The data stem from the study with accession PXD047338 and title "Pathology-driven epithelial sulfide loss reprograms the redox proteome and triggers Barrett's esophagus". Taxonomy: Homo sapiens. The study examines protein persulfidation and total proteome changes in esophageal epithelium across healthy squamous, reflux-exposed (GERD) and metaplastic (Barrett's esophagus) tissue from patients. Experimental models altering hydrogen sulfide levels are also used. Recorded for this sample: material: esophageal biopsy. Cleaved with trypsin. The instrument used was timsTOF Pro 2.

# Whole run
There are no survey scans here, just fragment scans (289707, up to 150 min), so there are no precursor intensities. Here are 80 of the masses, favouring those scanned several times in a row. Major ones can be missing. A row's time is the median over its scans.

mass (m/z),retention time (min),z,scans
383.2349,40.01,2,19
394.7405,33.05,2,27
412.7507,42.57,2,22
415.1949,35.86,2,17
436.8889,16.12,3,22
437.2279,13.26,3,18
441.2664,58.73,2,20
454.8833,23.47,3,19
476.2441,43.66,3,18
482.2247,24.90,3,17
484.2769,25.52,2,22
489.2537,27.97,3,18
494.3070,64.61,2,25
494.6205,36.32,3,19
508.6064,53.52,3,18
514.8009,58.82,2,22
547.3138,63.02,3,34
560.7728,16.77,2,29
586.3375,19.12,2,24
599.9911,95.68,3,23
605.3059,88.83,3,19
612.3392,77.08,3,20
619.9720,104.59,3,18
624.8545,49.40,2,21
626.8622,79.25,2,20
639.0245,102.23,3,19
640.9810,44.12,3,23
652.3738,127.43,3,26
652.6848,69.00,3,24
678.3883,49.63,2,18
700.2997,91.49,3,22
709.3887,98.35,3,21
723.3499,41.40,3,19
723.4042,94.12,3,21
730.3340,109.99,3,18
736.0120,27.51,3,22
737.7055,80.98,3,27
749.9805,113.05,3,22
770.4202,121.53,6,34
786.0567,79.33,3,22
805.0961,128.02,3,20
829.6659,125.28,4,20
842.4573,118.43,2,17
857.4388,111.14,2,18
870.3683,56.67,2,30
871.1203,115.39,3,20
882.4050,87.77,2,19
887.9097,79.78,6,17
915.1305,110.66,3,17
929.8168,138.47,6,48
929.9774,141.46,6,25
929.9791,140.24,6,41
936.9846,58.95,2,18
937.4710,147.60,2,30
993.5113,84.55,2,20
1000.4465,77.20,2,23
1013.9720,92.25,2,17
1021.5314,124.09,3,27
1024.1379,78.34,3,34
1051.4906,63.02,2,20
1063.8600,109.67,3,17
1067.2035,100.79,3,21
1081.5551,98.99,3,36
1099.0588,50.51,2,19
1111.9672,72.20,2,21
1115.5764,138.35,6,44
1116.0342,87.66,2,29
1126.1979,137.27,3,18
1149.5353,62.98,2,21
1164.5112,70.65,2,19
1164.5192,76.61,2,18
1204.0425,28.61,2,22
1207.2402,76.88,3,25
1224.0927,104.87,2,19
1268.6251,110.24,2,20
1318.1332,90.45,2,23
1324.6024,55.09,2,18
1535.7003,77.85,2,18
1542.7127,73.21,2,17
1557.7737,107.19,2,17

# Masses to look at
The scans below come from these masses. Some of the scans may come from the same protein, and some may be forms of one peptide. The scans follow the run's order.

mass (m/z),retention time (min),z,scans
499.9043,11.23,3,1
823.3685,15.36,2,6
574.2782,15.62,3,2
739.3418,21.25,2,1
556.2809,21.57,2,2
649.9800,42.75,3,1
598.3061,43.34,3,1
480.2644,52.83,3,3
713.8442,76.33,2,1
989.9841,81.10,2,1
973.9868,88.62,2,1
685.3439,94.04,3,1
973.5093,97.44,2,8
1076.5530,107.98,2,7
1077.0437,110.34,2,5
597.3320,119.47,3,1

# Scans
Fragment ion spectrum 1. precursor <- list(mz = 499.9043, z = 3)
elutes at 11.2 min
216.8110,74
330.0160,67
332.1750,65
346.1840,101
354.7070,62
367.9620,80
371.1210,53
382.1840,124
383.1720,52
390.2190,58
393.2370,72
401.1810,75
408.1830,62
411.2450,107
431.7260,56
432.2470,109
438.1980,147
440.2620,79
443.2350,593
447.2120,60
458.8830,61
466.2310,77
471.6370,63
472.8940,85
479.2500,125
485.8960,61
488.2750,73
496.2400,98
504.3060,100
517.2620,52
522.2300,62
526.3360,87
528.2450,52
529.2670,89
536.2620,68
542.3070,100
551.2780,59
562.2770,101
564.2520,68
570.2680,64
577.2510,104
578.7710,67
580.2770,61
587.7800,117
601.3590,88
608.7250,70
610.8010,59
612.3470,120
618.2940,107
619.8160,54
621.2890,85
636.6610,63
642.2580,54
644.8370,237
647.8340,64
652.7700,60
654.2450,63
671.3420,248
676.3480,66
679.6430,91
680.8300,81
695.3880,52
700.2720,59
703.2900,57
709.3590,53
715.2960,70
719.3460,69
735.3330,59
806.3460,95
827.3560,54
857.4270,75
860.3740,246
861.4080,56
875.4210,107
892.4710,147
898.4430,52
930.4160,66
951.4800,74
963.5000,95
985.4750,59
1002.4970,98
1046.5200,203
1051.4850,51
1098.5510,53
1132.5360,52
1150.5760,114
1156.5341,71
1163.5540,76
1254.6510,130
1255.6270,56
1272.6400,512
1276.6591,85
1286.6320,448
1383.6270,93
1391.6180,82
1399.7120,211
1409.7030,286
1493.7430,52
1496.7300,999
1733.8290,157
Likeliest peptide: M(ox)LDHEGKEVPGNR (fairly confident)
Assigned peaks: 346.1840 = y(3), 443.2350 = y(4), 542.3070 = y(5), 671.3420 = y(6), 642.2580 = b(5), 827.3560 = b(7), 528.2450 = b(9)^2

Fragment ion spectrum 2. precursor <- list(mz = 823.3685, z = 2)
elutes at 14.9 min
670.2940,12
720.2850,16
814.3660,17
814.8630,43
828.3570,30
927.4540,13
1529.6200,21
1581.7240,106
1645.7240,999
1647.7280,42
Likeliest peptide: M(ox)KENAEVGTTSN(deam)GYK (tentative) or M(ox)KEN(deam)AEVGTTSNGYK (doubtful)
Assigned peaks, assuming the first: 670.2940 = y(6), 828.3570 = y(8), 927.4540 = y(9), 814.3660 = p-H2O^2, 814.8630 = p-NH3^2

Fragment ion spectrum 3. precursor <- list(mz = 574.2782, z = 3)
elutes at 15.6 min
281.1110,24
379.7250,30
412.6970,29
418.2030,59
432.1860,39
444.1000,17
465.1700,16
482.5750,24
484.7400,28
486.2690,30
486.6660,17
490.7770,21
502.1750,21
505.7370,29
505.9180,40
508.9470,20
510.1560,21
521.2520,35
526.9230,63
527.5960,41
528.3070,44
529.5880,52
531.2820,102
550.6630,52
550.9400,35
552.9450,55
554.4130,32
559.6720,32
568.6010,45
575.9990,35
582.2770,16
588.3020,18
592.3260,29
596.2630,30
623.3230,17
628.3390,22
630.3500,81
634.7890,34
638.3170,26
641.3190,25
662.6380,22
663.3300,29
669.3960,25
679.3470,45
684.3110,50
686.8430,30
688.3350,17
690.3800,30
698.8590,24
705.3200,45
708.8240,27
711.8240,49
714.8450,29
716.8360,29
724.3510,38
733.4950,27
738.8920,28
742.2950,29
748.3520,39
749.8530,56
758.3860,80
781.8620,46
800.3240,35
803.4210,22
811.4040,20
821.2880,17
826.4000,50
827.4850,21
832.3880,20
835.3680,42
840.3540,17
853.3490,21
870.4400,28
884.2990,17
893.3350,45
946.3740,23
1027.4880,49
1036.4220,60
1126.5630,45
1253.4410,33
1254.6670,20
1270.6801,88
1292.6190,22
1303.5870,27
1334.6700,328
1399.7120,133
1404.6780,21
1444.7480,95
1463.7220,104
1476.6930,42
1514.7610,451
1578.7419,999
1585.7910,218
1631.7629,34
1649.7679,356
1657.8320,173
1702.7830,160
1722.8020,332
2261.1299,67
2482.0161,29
Likeliest peptide: AADESERGM(ox)KVIENR (confident)
Assigned peaks: 418.2030 = y(3), 531.2820 = y(4), 630.3500 = y(5), 379.7250 = y(6)^2, 1334.6700 = y(11), 1463.7220 = y(12), 1578.7419 = y(13), 1649.7679 = y(14), 716.8360 = b(13)^2, 1270.6801 = y(11)-CH4SO, 1399.7120 = y(12)-CH4SO, 1631.7629 = y(14)-H2O, 742.2950 = b(7)-NH3, 552.9450 = p-CH4SO^3, 568.6010 = p-NH3^3

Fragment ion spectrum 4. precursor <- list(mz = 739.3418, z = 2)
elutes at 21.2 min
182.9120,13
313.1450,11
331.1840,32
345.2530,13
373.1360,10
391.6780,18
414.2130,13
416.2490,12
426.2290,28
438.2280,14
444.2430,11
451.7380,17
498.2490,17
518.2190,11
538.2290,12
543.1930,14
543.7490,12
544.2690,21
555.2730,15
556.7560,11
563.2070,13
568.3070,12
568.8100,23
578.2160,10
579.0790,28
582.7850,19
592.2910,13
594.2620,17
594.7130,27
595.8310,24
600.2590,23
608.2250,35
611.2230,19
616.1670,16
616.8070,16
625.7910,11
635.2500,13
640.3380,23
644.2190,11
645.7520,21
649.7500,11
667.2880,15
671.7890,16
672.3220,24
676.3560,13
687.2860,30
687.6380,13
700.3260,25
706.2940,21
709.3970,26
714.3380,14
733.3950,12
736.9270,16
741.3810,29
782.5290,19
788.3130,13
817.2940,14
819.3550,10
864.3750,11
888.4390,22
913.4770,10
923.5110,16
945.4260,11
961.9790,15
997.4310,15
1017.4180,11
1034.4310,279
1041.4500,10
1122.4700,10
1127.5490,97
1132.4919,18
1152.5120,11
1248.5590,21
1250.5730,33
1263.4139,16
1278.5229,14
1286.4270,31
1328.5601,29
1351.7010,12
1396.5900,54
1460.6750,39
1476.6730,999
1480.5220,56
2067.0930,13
Likeliest peptide: unidentified

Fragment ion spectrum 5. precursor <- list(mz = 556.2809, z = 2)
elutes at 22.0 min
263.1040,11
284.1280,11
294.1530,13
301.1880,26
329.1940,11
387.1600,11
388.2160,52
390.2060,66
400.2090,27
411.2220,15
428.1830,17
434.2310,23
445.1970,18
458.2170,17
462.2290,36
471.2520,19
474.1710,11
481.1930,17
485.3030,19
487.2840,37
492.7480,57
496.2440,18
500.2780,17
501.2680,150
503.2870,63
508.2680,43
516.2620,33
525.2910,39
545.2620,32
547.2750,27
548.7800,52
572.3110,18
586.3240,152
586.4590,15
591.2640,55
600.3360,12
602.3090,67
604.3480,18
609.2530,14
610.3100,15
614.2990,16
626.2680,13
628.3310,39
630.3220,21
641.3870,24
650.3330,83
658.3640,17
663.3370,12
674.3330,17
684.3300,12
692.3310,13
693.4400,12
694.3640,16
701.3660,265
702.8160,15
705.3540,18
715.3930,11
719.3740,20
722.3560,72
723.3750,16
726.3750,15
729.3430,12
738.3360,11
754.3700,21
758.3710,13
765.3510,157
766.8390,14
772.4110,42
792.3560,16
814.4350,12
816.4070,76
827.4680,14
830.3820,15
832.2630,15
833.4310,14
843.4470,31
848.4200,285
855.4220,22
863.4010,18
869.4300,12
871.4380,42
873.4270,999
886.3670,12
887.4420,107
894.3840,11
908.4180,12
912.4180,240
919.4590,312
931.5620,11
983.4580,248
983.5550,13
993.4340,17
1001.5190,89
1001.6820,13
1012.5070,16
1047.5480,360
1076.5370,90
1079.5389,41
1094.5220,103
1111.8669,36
Likeliest peptide: KAFDM(ox)ISQR (confident)
Assigned peaks: 390.2060 = y(3), 503.2870 = y(4), 650.3330 = y(5), 765.3510 = y(6), 912.4180 = y(7), 983.4580 = y(8), 462.2290 = b(4), 722.3560 = b(6), 586.3240 = y(5)-CH4SO, 848.4200 = y(7)-CH4SO, 919.4590 = y(8)-CH4SO, 329.1940 = b(3)-H2O, 445.1970 = b(4)-NH3, 591.2640 = b(5)-H2O, 792.3560 = b(7)-NH3, 547.2750 = p-H2O^2

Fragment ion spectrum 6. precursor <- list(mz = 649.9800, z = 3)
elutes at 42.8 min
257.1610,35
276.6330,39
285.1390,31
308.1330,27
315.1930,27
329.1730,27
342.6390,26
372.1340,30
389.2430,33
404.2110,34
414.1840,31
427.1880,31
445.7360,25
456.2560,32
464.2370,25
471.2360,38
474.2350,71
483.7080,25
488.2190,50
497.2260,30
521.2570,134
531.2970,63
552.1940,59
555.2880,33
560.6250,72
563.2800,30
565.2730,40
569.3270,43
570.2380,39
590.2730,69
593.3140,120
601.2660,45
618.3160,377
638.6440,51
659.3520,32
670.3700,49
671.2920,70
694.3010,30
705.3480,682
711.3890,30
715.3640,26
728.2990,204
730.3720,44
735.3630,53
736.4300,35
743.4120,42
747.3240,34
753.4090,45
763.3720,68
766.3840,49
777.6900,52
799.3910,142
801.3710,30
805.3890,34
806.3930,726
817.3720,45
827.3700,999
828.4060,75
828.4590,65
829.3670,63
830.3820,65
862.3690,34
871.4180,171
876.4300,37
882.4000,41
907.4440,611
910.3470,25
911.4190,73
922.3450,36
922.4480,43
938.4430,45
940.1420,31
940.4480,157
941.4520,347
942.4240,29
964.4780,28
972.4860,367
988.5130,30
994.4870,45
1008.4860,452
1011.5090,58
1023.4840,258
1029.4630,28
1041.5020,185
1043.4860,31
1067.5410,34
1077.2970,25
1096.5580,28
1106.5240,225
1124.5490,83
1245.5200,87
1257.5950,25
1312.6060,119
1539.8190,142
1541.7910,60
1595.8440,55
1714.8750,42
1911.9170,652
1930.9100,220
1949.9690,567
Likeliest peptide: SM(ox)HPTTGVITTTSSQLDR (fairly confident) or SMH(ox)PTTGVITTTSSQLDR (doubtful)
Assigned peaks, assuming the first: 531.2970 = y(4), 618.3160 = y(5), 705.3480 = y(6), 806.3930 = y(7), 907.4440 = y(8), 1008.4860 = y(9), 372.1340 = b(3), 570.2380 = b(5), 671.2920 = b(6), 728.2990 = b(7), 827.3700 = b(8), 414.1840 = b(8)^2, 940.4480 = b(9), 1041.5020 = b(10), 521.2570 = b(10)^2, 308.1330 = b(3)-CH4SO, 763.3720 = b(8)-CH4SO, 922.4480 = b(9)-H2O, 1023.4840 = b(10)-H2O, 1124.5490 = b(11)-H2O, 1312.6060 = b(13)-H2O, 569.3270 = internal PTTGVI

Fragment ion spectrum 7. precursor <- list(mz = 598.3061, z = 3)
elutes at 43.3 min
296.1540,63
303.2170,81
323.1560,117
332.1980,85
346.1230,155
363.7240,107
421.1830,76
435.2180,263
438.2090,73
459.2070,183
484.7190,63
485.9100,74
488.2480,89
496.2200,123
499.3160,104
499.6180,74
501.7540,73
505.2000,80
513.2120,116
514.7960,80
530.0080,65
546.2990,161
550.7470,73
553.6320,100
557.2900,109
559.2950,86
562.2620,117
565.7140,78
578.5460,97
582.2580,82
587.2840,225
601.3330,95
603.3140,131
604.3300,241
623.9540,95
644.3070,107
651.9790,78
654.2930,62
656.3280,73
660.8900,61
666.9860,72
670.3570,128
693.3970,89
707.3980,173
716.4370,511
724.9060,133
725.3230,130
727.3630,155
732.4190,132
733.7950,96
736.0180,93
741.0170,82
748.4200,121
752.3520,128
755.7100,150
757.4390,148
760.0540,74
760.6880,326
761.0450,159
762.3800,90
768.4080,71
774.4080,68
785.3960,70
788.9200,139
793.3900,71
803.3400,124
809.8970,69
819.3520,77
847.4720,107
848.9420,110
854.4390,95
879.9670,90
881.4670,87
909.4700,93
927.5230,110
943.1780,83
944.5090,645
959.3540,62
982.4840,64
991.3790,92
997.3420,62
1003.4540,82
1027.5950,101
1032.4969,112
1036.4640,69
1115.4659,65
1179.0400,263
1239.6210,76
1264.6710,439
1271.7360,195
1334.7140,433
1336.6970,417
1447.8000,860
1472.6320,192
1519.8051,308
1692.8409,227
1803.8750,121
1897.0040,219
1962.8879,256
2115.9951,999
Likeliest peptide: DTELAATM(ox)VELGKDKR (fairly confident)
Assigned peaks: 303.2170 = y(2), 716.4370 = y(6), 546.2990 = y(9)^2, 1334.7140 = y(12), 1447.8000 = y(13), 788.9200 = y(14)^2, 346.1230 = b(3), 459.2070 = b(4), 809.8970 = b(15)^2, 927.5230 = y(8)-NH3

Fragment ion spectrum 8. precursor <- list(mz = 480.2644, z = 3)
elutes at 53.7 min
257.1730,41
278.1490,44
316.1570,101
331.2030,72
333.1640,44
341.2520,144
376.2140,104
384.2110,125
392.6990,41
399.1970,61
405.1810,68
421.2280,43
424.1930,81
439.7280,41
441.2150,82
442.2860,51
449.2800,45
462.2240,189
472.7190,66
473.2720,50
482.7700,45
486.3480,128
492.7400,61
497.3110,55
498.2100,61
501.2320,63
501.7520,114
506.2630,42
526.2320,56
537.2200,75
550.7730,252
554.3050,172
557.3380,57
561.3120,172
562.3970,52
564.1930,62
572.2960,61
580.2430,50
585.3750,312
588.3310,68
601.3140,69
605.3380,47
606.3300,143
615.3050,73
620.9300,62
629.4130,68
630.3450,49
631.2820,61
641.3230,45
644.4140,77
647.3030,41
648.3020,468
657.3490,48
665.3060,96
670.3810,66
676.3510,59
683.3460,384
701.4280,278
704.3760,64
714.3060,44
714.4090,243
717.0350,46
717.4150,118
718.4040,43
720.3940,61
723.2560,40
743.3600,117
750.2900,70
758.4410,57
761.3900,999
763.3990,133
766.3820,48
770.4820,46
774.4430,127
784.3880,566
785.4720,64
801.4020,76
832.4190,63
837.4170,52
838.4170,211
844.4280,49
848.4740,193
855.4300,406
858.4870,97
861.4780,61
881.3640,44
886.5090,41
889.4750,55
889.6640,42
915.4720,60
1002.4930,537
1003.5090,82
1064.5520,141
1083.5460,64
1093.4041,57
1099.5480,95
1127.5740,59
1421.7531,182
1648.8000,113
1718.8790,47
Likeliest peptide: not identified
Part of the spectrum fits: KLVPFATELHER (3+, m/z 480.60): 341.2520 = b(3), 554.3050 = y(4), 585.3750 = b(5), 683.3460 = y(5), 855.4300 = y(7), 886.5090 = b(8), 1099.5480 = y(9)

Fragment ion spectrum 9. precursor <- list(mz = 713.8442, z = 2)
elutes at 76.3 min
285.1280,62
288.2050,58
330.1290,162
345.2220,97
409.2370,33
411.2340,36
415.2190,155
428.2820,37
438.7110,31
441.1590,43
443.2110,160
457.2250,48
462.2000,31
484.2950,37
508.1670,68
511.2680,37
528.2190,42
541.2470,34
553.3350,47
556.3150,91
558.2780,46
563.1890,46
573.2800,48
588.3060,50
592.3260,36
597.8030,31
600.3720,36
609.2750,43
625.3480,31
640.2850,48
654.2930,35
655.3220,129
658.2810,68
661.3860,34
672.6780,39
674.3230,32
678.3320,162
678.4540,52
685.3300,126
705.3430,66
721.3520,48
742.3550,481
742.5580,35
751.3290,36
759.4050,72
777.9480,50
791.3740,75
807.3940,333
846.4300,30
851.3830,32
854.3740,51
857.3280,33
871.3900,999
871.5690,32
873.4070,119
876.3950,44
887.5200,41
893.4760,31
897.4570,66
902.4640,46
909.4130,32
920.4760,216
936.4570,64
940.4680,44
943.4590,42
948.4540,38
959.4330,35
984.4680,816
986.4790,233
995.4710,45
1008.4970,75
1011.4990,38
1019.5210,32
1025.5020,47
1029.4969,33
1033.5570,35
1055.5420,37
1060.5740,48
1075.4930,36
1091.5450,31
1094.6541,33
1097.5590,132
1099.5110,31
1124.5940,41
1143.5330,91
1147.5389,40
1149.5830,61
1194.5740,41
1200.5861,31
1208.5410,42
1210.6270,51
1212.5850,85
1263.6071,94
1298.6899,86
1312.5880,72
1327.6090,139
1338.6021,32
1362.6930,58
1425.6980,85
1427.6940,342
Likeliest peptide: VDDLLESYM(ox)GIR (confident)
Assigned peaks: 288.2050 = y(2), 345.2220 = y(3), 655.3220 = y(5), 742.3550 = y(6), 871.3900 = y(7), 984.4680 = y(8), 1097.5590 = y(9), 1212.5850 = y(10), 1327.6090 = y(11), 330.1290 = b(3), 443.2110 = b(4), 685.3300 = b(6), 807.3940 = y(7)-CH4SO, 854.3740 = y(7)-NH3, 920.4760 = y(8)-CH4SO, 1033.5570 = y(9)-CH4SO, 1194.5740 = y(10)-H2O, 597.8030 = y(10)-H2O^2, 1263.6071 = y(11)-CH4SO, 1075.4930 = b(10)-CH4SO, 415.2190 = a(4), 705.3430 = p-NH3^2, 457.2250 = internal DDLL

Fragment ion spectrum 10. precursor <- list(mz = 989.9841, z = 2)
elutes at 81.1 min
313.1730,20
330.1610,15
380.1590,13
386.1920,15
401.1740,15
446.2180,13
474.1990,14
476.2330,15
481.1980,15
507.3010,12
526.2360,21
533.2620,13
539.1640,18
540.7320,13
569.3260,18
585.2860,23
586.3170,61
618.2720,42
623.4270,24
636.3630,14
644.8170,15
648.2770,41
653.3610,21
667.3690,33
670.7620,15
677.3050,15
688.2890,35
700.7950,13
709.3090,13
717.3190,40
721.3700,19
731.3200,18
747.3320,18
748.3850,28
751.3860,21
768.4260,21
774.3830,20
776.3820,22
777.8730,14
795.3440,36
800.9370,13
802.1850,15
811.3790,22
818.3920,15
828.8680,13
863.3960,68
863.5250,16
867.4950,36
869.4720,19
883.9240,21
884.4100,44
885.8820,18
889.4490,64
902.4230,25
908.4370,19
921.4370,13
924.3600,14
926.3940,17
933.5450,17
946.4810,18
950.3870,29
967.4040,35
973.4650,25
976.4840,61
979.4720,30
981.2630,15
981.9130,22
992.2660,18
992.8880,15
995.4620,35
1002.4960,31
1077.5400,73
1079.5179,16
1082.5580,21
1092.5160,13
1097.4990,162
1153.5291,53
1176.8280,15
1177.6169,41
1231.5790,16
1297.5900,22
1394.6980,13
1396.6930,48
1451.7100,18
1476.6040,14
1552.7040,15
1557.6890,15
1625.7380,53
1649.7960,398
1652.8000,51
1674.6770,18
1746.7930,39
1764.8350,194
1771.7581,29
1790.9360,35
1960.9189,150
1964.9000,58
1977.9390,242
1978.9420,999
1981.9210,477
Likeliest peptide: LTDPTGW(diox)VTIDENTGSIK (tentative)
Assigned peaks: 748.3850 = y(7), 863.3960 = y(8), 976.4840 = y(9), 1077.5400 = y(10), 1394.6980 = y(12), 1451.7100 = y(13), 1649.7960 = y(15), 1764.8350 = y(16), 330.1610 = b(3), 585.2860 = b(6), 902.4230 = b(8), 1231.5790 = b(11), 1746.7930 = y(16)-H2O, 884.4100 = b(8)-H2O, 1557.6890 = b(14)-H2O, 1978.9420 = p, 474.1990 = internal PTGW(diox)

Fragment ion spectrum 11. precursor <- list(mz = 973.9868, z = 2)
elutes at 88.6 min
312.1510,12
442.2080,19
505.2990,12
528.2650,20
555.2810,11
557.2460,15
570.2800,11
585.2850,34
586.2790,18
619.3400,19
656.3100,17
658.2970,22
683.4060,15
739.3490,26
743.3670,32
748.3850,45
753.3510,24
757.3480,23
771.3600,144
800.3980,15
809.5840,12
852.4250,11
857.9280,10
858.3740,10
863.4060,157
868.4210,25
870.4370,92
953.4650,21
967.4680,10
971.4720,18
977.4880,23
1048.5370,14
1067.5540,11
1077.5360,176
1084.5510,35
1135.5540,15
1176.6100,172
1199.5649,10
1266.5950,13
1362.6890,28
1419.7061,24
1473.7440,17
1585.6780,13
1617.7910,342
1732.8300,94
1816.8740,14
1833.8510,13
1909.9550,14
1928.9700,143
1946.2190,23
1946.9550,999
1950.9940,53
Likeliest peptide: LTDPTGWVTIDENTGSIK (confident)
Assigned peaks: 505.2990 = y(5), 619.3400 = y(6), 748.3850 = y(7), 863.4060 = y(8), 1077.5360 = y(10), 1176.6100 = y(11), 1362.6890 = y(12), 1419.7061 = y(13), 1617.7910 = y(15), 1732.8300 = y(16), 1833.8510 = y(17), 528.2650 = b(5), 585.2850 = b(6), 771.3600 = b(7), 870.4370 = b(8), 971.4720 = b(9), 1084.5510 = b(10), 800.3980 = y(15)-H2O^2, 857.9280 = y(16)-H2O^2, 1816.8740 = y(17)-NH3, 312.1510 = b(3)-H2O, 753.3510 = b(7)-H2O, 852.4250 = b(8)-H2O, 953.4650 = b(9)-H2O, 743.3670 = a(7), 1946.9550 = p, 442.2080 = internal PTGW

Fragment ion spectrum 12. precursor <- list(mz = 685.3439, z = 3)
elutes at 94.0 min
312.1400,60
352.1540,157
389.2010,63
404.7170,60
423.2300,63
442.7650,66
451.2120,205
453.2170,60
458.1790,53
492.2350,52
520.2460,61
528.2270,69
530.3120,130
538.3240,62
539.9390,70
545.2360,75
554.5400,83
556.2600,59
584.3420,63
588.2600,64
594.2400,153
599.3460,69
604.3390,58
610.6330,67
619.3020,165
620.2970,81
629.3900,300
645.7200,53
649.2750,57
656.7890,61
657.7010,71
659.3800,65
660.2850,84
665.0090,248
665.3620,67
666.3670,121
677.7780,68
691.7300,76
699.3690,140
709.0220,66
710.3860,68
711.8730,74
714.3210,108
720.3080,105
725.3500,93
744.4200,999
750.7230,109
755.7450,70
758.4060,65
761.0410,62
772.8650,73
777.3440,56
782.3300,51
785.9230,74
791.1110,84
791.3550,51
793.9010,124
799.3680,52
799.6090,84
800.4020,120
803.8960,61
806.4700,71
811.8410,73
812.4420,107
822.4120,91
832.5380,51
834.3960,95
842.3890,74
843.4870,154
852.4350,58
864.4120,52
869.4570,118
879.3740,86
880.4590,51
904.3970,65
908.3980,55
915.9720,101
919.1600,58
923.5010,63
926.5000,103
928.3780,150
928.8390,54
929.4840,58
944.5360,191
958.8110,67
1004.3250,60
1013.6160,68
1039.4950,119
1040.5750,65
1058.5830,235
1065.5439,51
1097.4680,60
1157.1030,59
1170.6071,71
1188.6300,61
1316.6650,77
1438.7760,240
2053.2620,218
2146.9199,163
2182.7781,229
Likeliest peptide: TSYVTSVEENTVDVEILR (fairly confident)
Assigned peaks: 629.3900 = y(5), 744.4200 = y(6), 843.4870 = y(7), 944.5360 = y(8), 1058.5830 = y(9), 1316.6650 = y(11), 352.1540 = b(3), 451.2120 = b(4), 1040.5750 = y(9)-H2O, 1170.6071 = y(10)-NH3, 699.3690 = y(12)-H2O^2, 793.9010 = y(14)-NH3^2

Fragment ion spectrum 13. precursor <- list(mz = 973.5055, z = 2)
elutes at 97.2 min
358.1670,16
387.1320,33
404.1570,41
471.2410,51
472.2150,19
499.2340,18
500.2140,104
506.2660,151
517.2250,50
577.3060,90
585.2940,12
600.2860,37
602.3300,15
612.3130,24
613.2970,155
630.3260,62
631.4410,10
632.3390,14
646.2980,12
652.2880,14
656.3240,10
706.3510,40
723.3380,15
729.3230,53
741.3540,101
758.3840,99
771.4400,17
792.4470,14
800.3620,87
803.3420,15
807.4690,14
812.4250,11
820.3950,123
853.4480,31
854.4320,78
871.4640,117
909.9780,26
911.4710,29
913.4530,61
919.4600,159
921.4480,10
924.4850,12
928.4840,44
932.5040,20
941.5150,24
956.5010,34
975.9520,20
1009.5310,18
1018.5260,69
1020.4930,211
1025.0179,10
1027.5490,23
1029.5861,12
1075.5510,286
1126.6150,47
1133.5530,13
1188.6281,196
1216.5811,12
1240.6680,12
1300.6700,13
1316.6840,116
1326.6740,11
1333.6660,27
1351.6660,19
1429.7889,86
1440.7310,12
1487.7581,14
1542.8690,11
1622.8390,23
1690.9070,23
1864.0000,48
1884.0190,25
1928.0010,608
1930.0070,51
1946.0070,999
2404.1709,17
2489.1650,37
Likeliest peptide: QQM(ox)ILQIGVVNEAPFSR (confident)
Assigned peaks: 506.2660 = y(4), 577.3060 = y(5), 706.3510 = y(6), 820.3950 = y(7), 919.4600 = y(8), 1018.5260 = y(9), 1075.5510 = y(10), 1188.6281 = y(11), 1316.6840 = y(12), 1429.7889 = y(13), 1542.8690 = y(14), 404.1570 = b(3), 630.3260 = b(5), 758.3840 = b(6), 871.4640 = b(7), 928.4840 = b(8), 1027.5490 = b(9), 1126.6150 = b(10), 1240.6680 = b(11), 1440.7310 = b(13), 387.1320 = b(3)-NH3, 499.2340 = b(4)-H2O, 500.2140 = b(4)-NH3, 612.3130 = b(5)-H2O, 613.2970 = b(5)-NH3, 741.3540 = b(6)-NH3, 807.4690 = b(7)-CH4SO, 853.4480 = b(7)-H2O, 854.4320 = b(7)-NH3, 911.4710 = b(8)-NH3, 1009.5310 = b(9)-H2O, 602.3300 = a(5), 1946.0070 = p

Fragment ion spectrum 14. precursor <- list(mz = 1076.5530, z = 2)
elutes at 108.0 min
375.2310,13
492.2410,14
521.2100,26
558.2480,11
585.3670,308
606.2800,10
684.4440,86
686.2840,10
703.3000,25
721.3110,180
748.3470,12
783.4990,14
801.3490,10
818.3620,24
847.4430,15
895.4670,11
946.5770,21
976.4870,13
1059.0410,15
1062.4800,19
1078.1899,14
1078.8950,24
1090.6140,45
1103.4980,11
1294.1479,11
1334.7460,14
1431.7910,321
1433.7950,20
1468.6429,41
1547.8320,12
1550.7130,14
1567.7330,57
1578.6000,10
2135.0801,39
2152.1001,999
Likeliest peptide: LSYQNDPPFGSYVVPITVR (confident)
Assigned peaks: 375.2310 = y(3), 585.3670 = y(5), 684.4440 = y(6), 783.4990 = y(7), 946.5770 = y(8), 1090.6140 = y(10), 1334.7460 = y(12), 1431.7910 = y(13), 976.4870 = y(17)^2, 492.2410 = b(4), 606.2800 = b(5), 721.3110 = b(6), 818.3620 = b(7), 1062.4800 = b(9), 1468.6429 = b(13), 1567.7330 = b(14), 703.3000 = b(6)-H2O, 1550.7130 = b(14)-NH3, 2152.1001 = p

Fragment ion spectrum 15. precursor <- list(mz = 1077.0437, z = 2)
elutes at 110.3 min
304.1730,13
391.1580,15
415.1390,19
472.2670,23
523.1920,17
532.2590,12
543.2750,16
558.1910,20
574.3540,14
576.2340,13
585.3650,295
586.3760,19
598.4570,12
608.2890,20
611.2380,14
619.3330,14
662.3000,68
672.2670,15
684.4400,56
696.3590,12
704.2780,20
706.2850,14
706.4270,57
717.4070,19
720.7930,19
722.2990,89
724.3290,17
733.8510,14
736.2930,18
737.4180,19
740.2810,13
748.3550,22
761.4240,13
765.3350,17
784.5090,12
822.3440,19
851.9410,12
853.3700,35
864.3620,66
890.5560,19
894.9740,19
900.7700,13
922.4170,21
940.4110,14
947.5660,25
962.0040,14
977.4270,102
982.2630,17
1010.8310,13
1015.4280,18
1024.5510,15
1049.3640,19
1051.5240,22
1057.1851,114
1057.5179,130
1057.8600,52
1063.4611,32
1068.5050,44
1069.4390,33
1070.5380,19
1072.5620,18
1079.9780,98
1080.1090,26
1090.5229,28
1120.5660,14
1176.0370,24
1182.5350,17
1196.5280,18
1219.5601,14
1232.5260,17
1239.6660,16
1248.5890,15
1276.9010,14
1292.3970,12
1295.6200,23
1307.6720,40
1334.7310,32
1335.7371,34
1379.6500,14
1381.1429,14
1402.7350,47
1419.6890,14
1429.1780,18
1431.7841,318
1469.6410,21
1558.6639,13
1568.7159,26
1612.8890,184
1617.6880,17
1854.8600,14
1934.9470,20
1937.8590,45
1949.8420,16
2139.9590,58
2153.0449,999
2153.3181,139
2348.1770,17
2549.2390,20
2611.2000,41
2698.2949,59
Against scan 14, the neutral mass is about 0.98 Da heavier. Shared peaks include scan 14's y(5), y(12) and y(13). Moved by the same mass: that scan's b(9) to 1063.4611, b(13) to 1469.6410, b(14) to 1568.7159.
Likeliest peptide: LSYQN(deam)DPPFGSYVVPITVR (tentative) or LSYQ(deam)NDPPFGSYVVPITVR (doubtful)
Assigned peaks, assuming the first: 585.3650 = y(5), 1334.7310 = y(12), 1431.7841 = y(13), 1063.4611 = b(9), 1469.6410 = b(13), 1568.7159 = b(14), 1934.9470 = y(17)-H2O, 704.2780 = b(6)-H2O, 1335.7371 = y(12) M+1

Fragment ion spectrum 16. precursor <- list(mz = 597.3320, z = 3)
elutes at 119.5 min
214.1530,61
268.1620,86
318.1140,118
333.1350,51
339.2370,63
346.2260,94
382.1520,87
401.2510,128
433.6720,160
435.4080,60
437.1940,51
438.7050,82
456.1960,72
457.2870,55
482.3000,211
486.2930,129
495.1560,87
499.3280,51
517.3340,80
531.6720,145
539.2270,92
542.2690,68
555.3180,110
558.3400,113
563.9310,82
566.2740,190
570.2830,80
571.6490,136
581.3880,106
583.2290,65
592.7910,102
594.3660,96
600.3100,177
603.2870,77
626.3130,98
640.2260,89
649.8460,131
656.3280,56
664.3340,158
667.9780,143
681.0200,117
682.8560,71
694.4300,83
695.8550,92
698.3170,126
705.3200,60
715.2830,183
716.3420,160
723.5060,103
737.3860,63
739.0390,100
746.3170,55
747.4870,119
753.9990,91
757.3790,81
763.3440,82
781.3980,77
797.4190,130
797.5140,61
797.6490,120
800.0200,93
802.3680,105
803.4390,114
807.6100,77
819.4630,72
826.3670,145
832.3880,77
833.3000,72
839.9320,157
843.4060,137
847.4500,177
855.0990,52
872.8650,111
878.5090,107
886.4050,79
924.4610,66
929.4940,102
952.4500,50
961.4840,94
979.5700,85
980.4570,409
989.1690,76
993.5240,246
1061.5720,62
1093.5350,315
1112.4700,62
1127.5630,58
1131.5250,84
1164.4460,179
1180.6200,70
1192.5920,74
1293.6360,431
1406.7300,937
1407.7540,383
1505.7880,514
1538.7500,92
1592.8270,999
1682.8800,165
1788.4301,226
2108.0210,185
Likeliest peptide: RLNLDIILSLFLNDM (doubtful)
Assigned peaks: none

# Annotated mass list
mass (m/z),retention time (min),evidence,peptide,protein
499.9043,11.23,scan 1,M(ox)LDHEGKEVPGNR,ISY1
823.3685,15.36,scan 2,M(ox)KENAEVGTTSN(deam)GYK (only a guess),"DSC2, if the peptide is right"
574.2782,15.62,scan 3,AADESERGM(ox)KVIENR,TPM2 (or a close relative)
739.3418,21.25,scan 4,unassigned,-
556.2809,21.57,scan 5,KAFDM(ox)ISQR,GIPC1
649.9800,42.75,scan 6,SM(ox)HPTTGVITTTSSQLDR (site uncertain),DSC2
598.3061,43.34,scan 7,DTELAATM(ox)VELGKDKR,GIPC1
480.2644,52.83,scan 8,unassigned,-
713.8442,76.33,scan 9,VDDLLESYM(ox)GIR,GIPC1 (or a close relative)
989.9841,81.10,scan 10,LTDPTGW(diox)VTIDENTGSIK (only a guess),"DSC2, if the peptide is right"
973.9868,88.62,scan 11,LTDPTGWVTIDENTGSIK,DSC2
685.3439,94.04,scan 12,TSYVTSVEENTVDVEILR,DSC2
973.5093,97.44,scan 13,QQM(ox)ILQIGVVNEAPFSR,DSC2
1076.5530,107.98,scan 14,LSYQNDPPFGSYVVPITVR,DSC2
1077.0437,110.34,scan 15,LSYQN(deam)DPPFGSYVVPITVR (site uncertain),DSC2
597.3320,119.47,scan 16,RLNLDIILSLFLNDM (only a guess),-

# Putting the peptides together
- Scans 5, 7 and 9: 3 peptides of PDZ domain-containing protein GIPC1 (GIPC1, O14908). These scans cover residues 216-224 and 268-295 of its 333 residues. 1 of the peptides could also come from a close relative.
- Scans 6, 11, 12, 13, 14 and 15: 5 peptides of Desmocollin-2 (DSC2, Q02487). These scans cover residues 296-313, 358-375, 429-445, 511-528 and 635-653 of its 901 residues. Scans 2 and 10 may belong here too.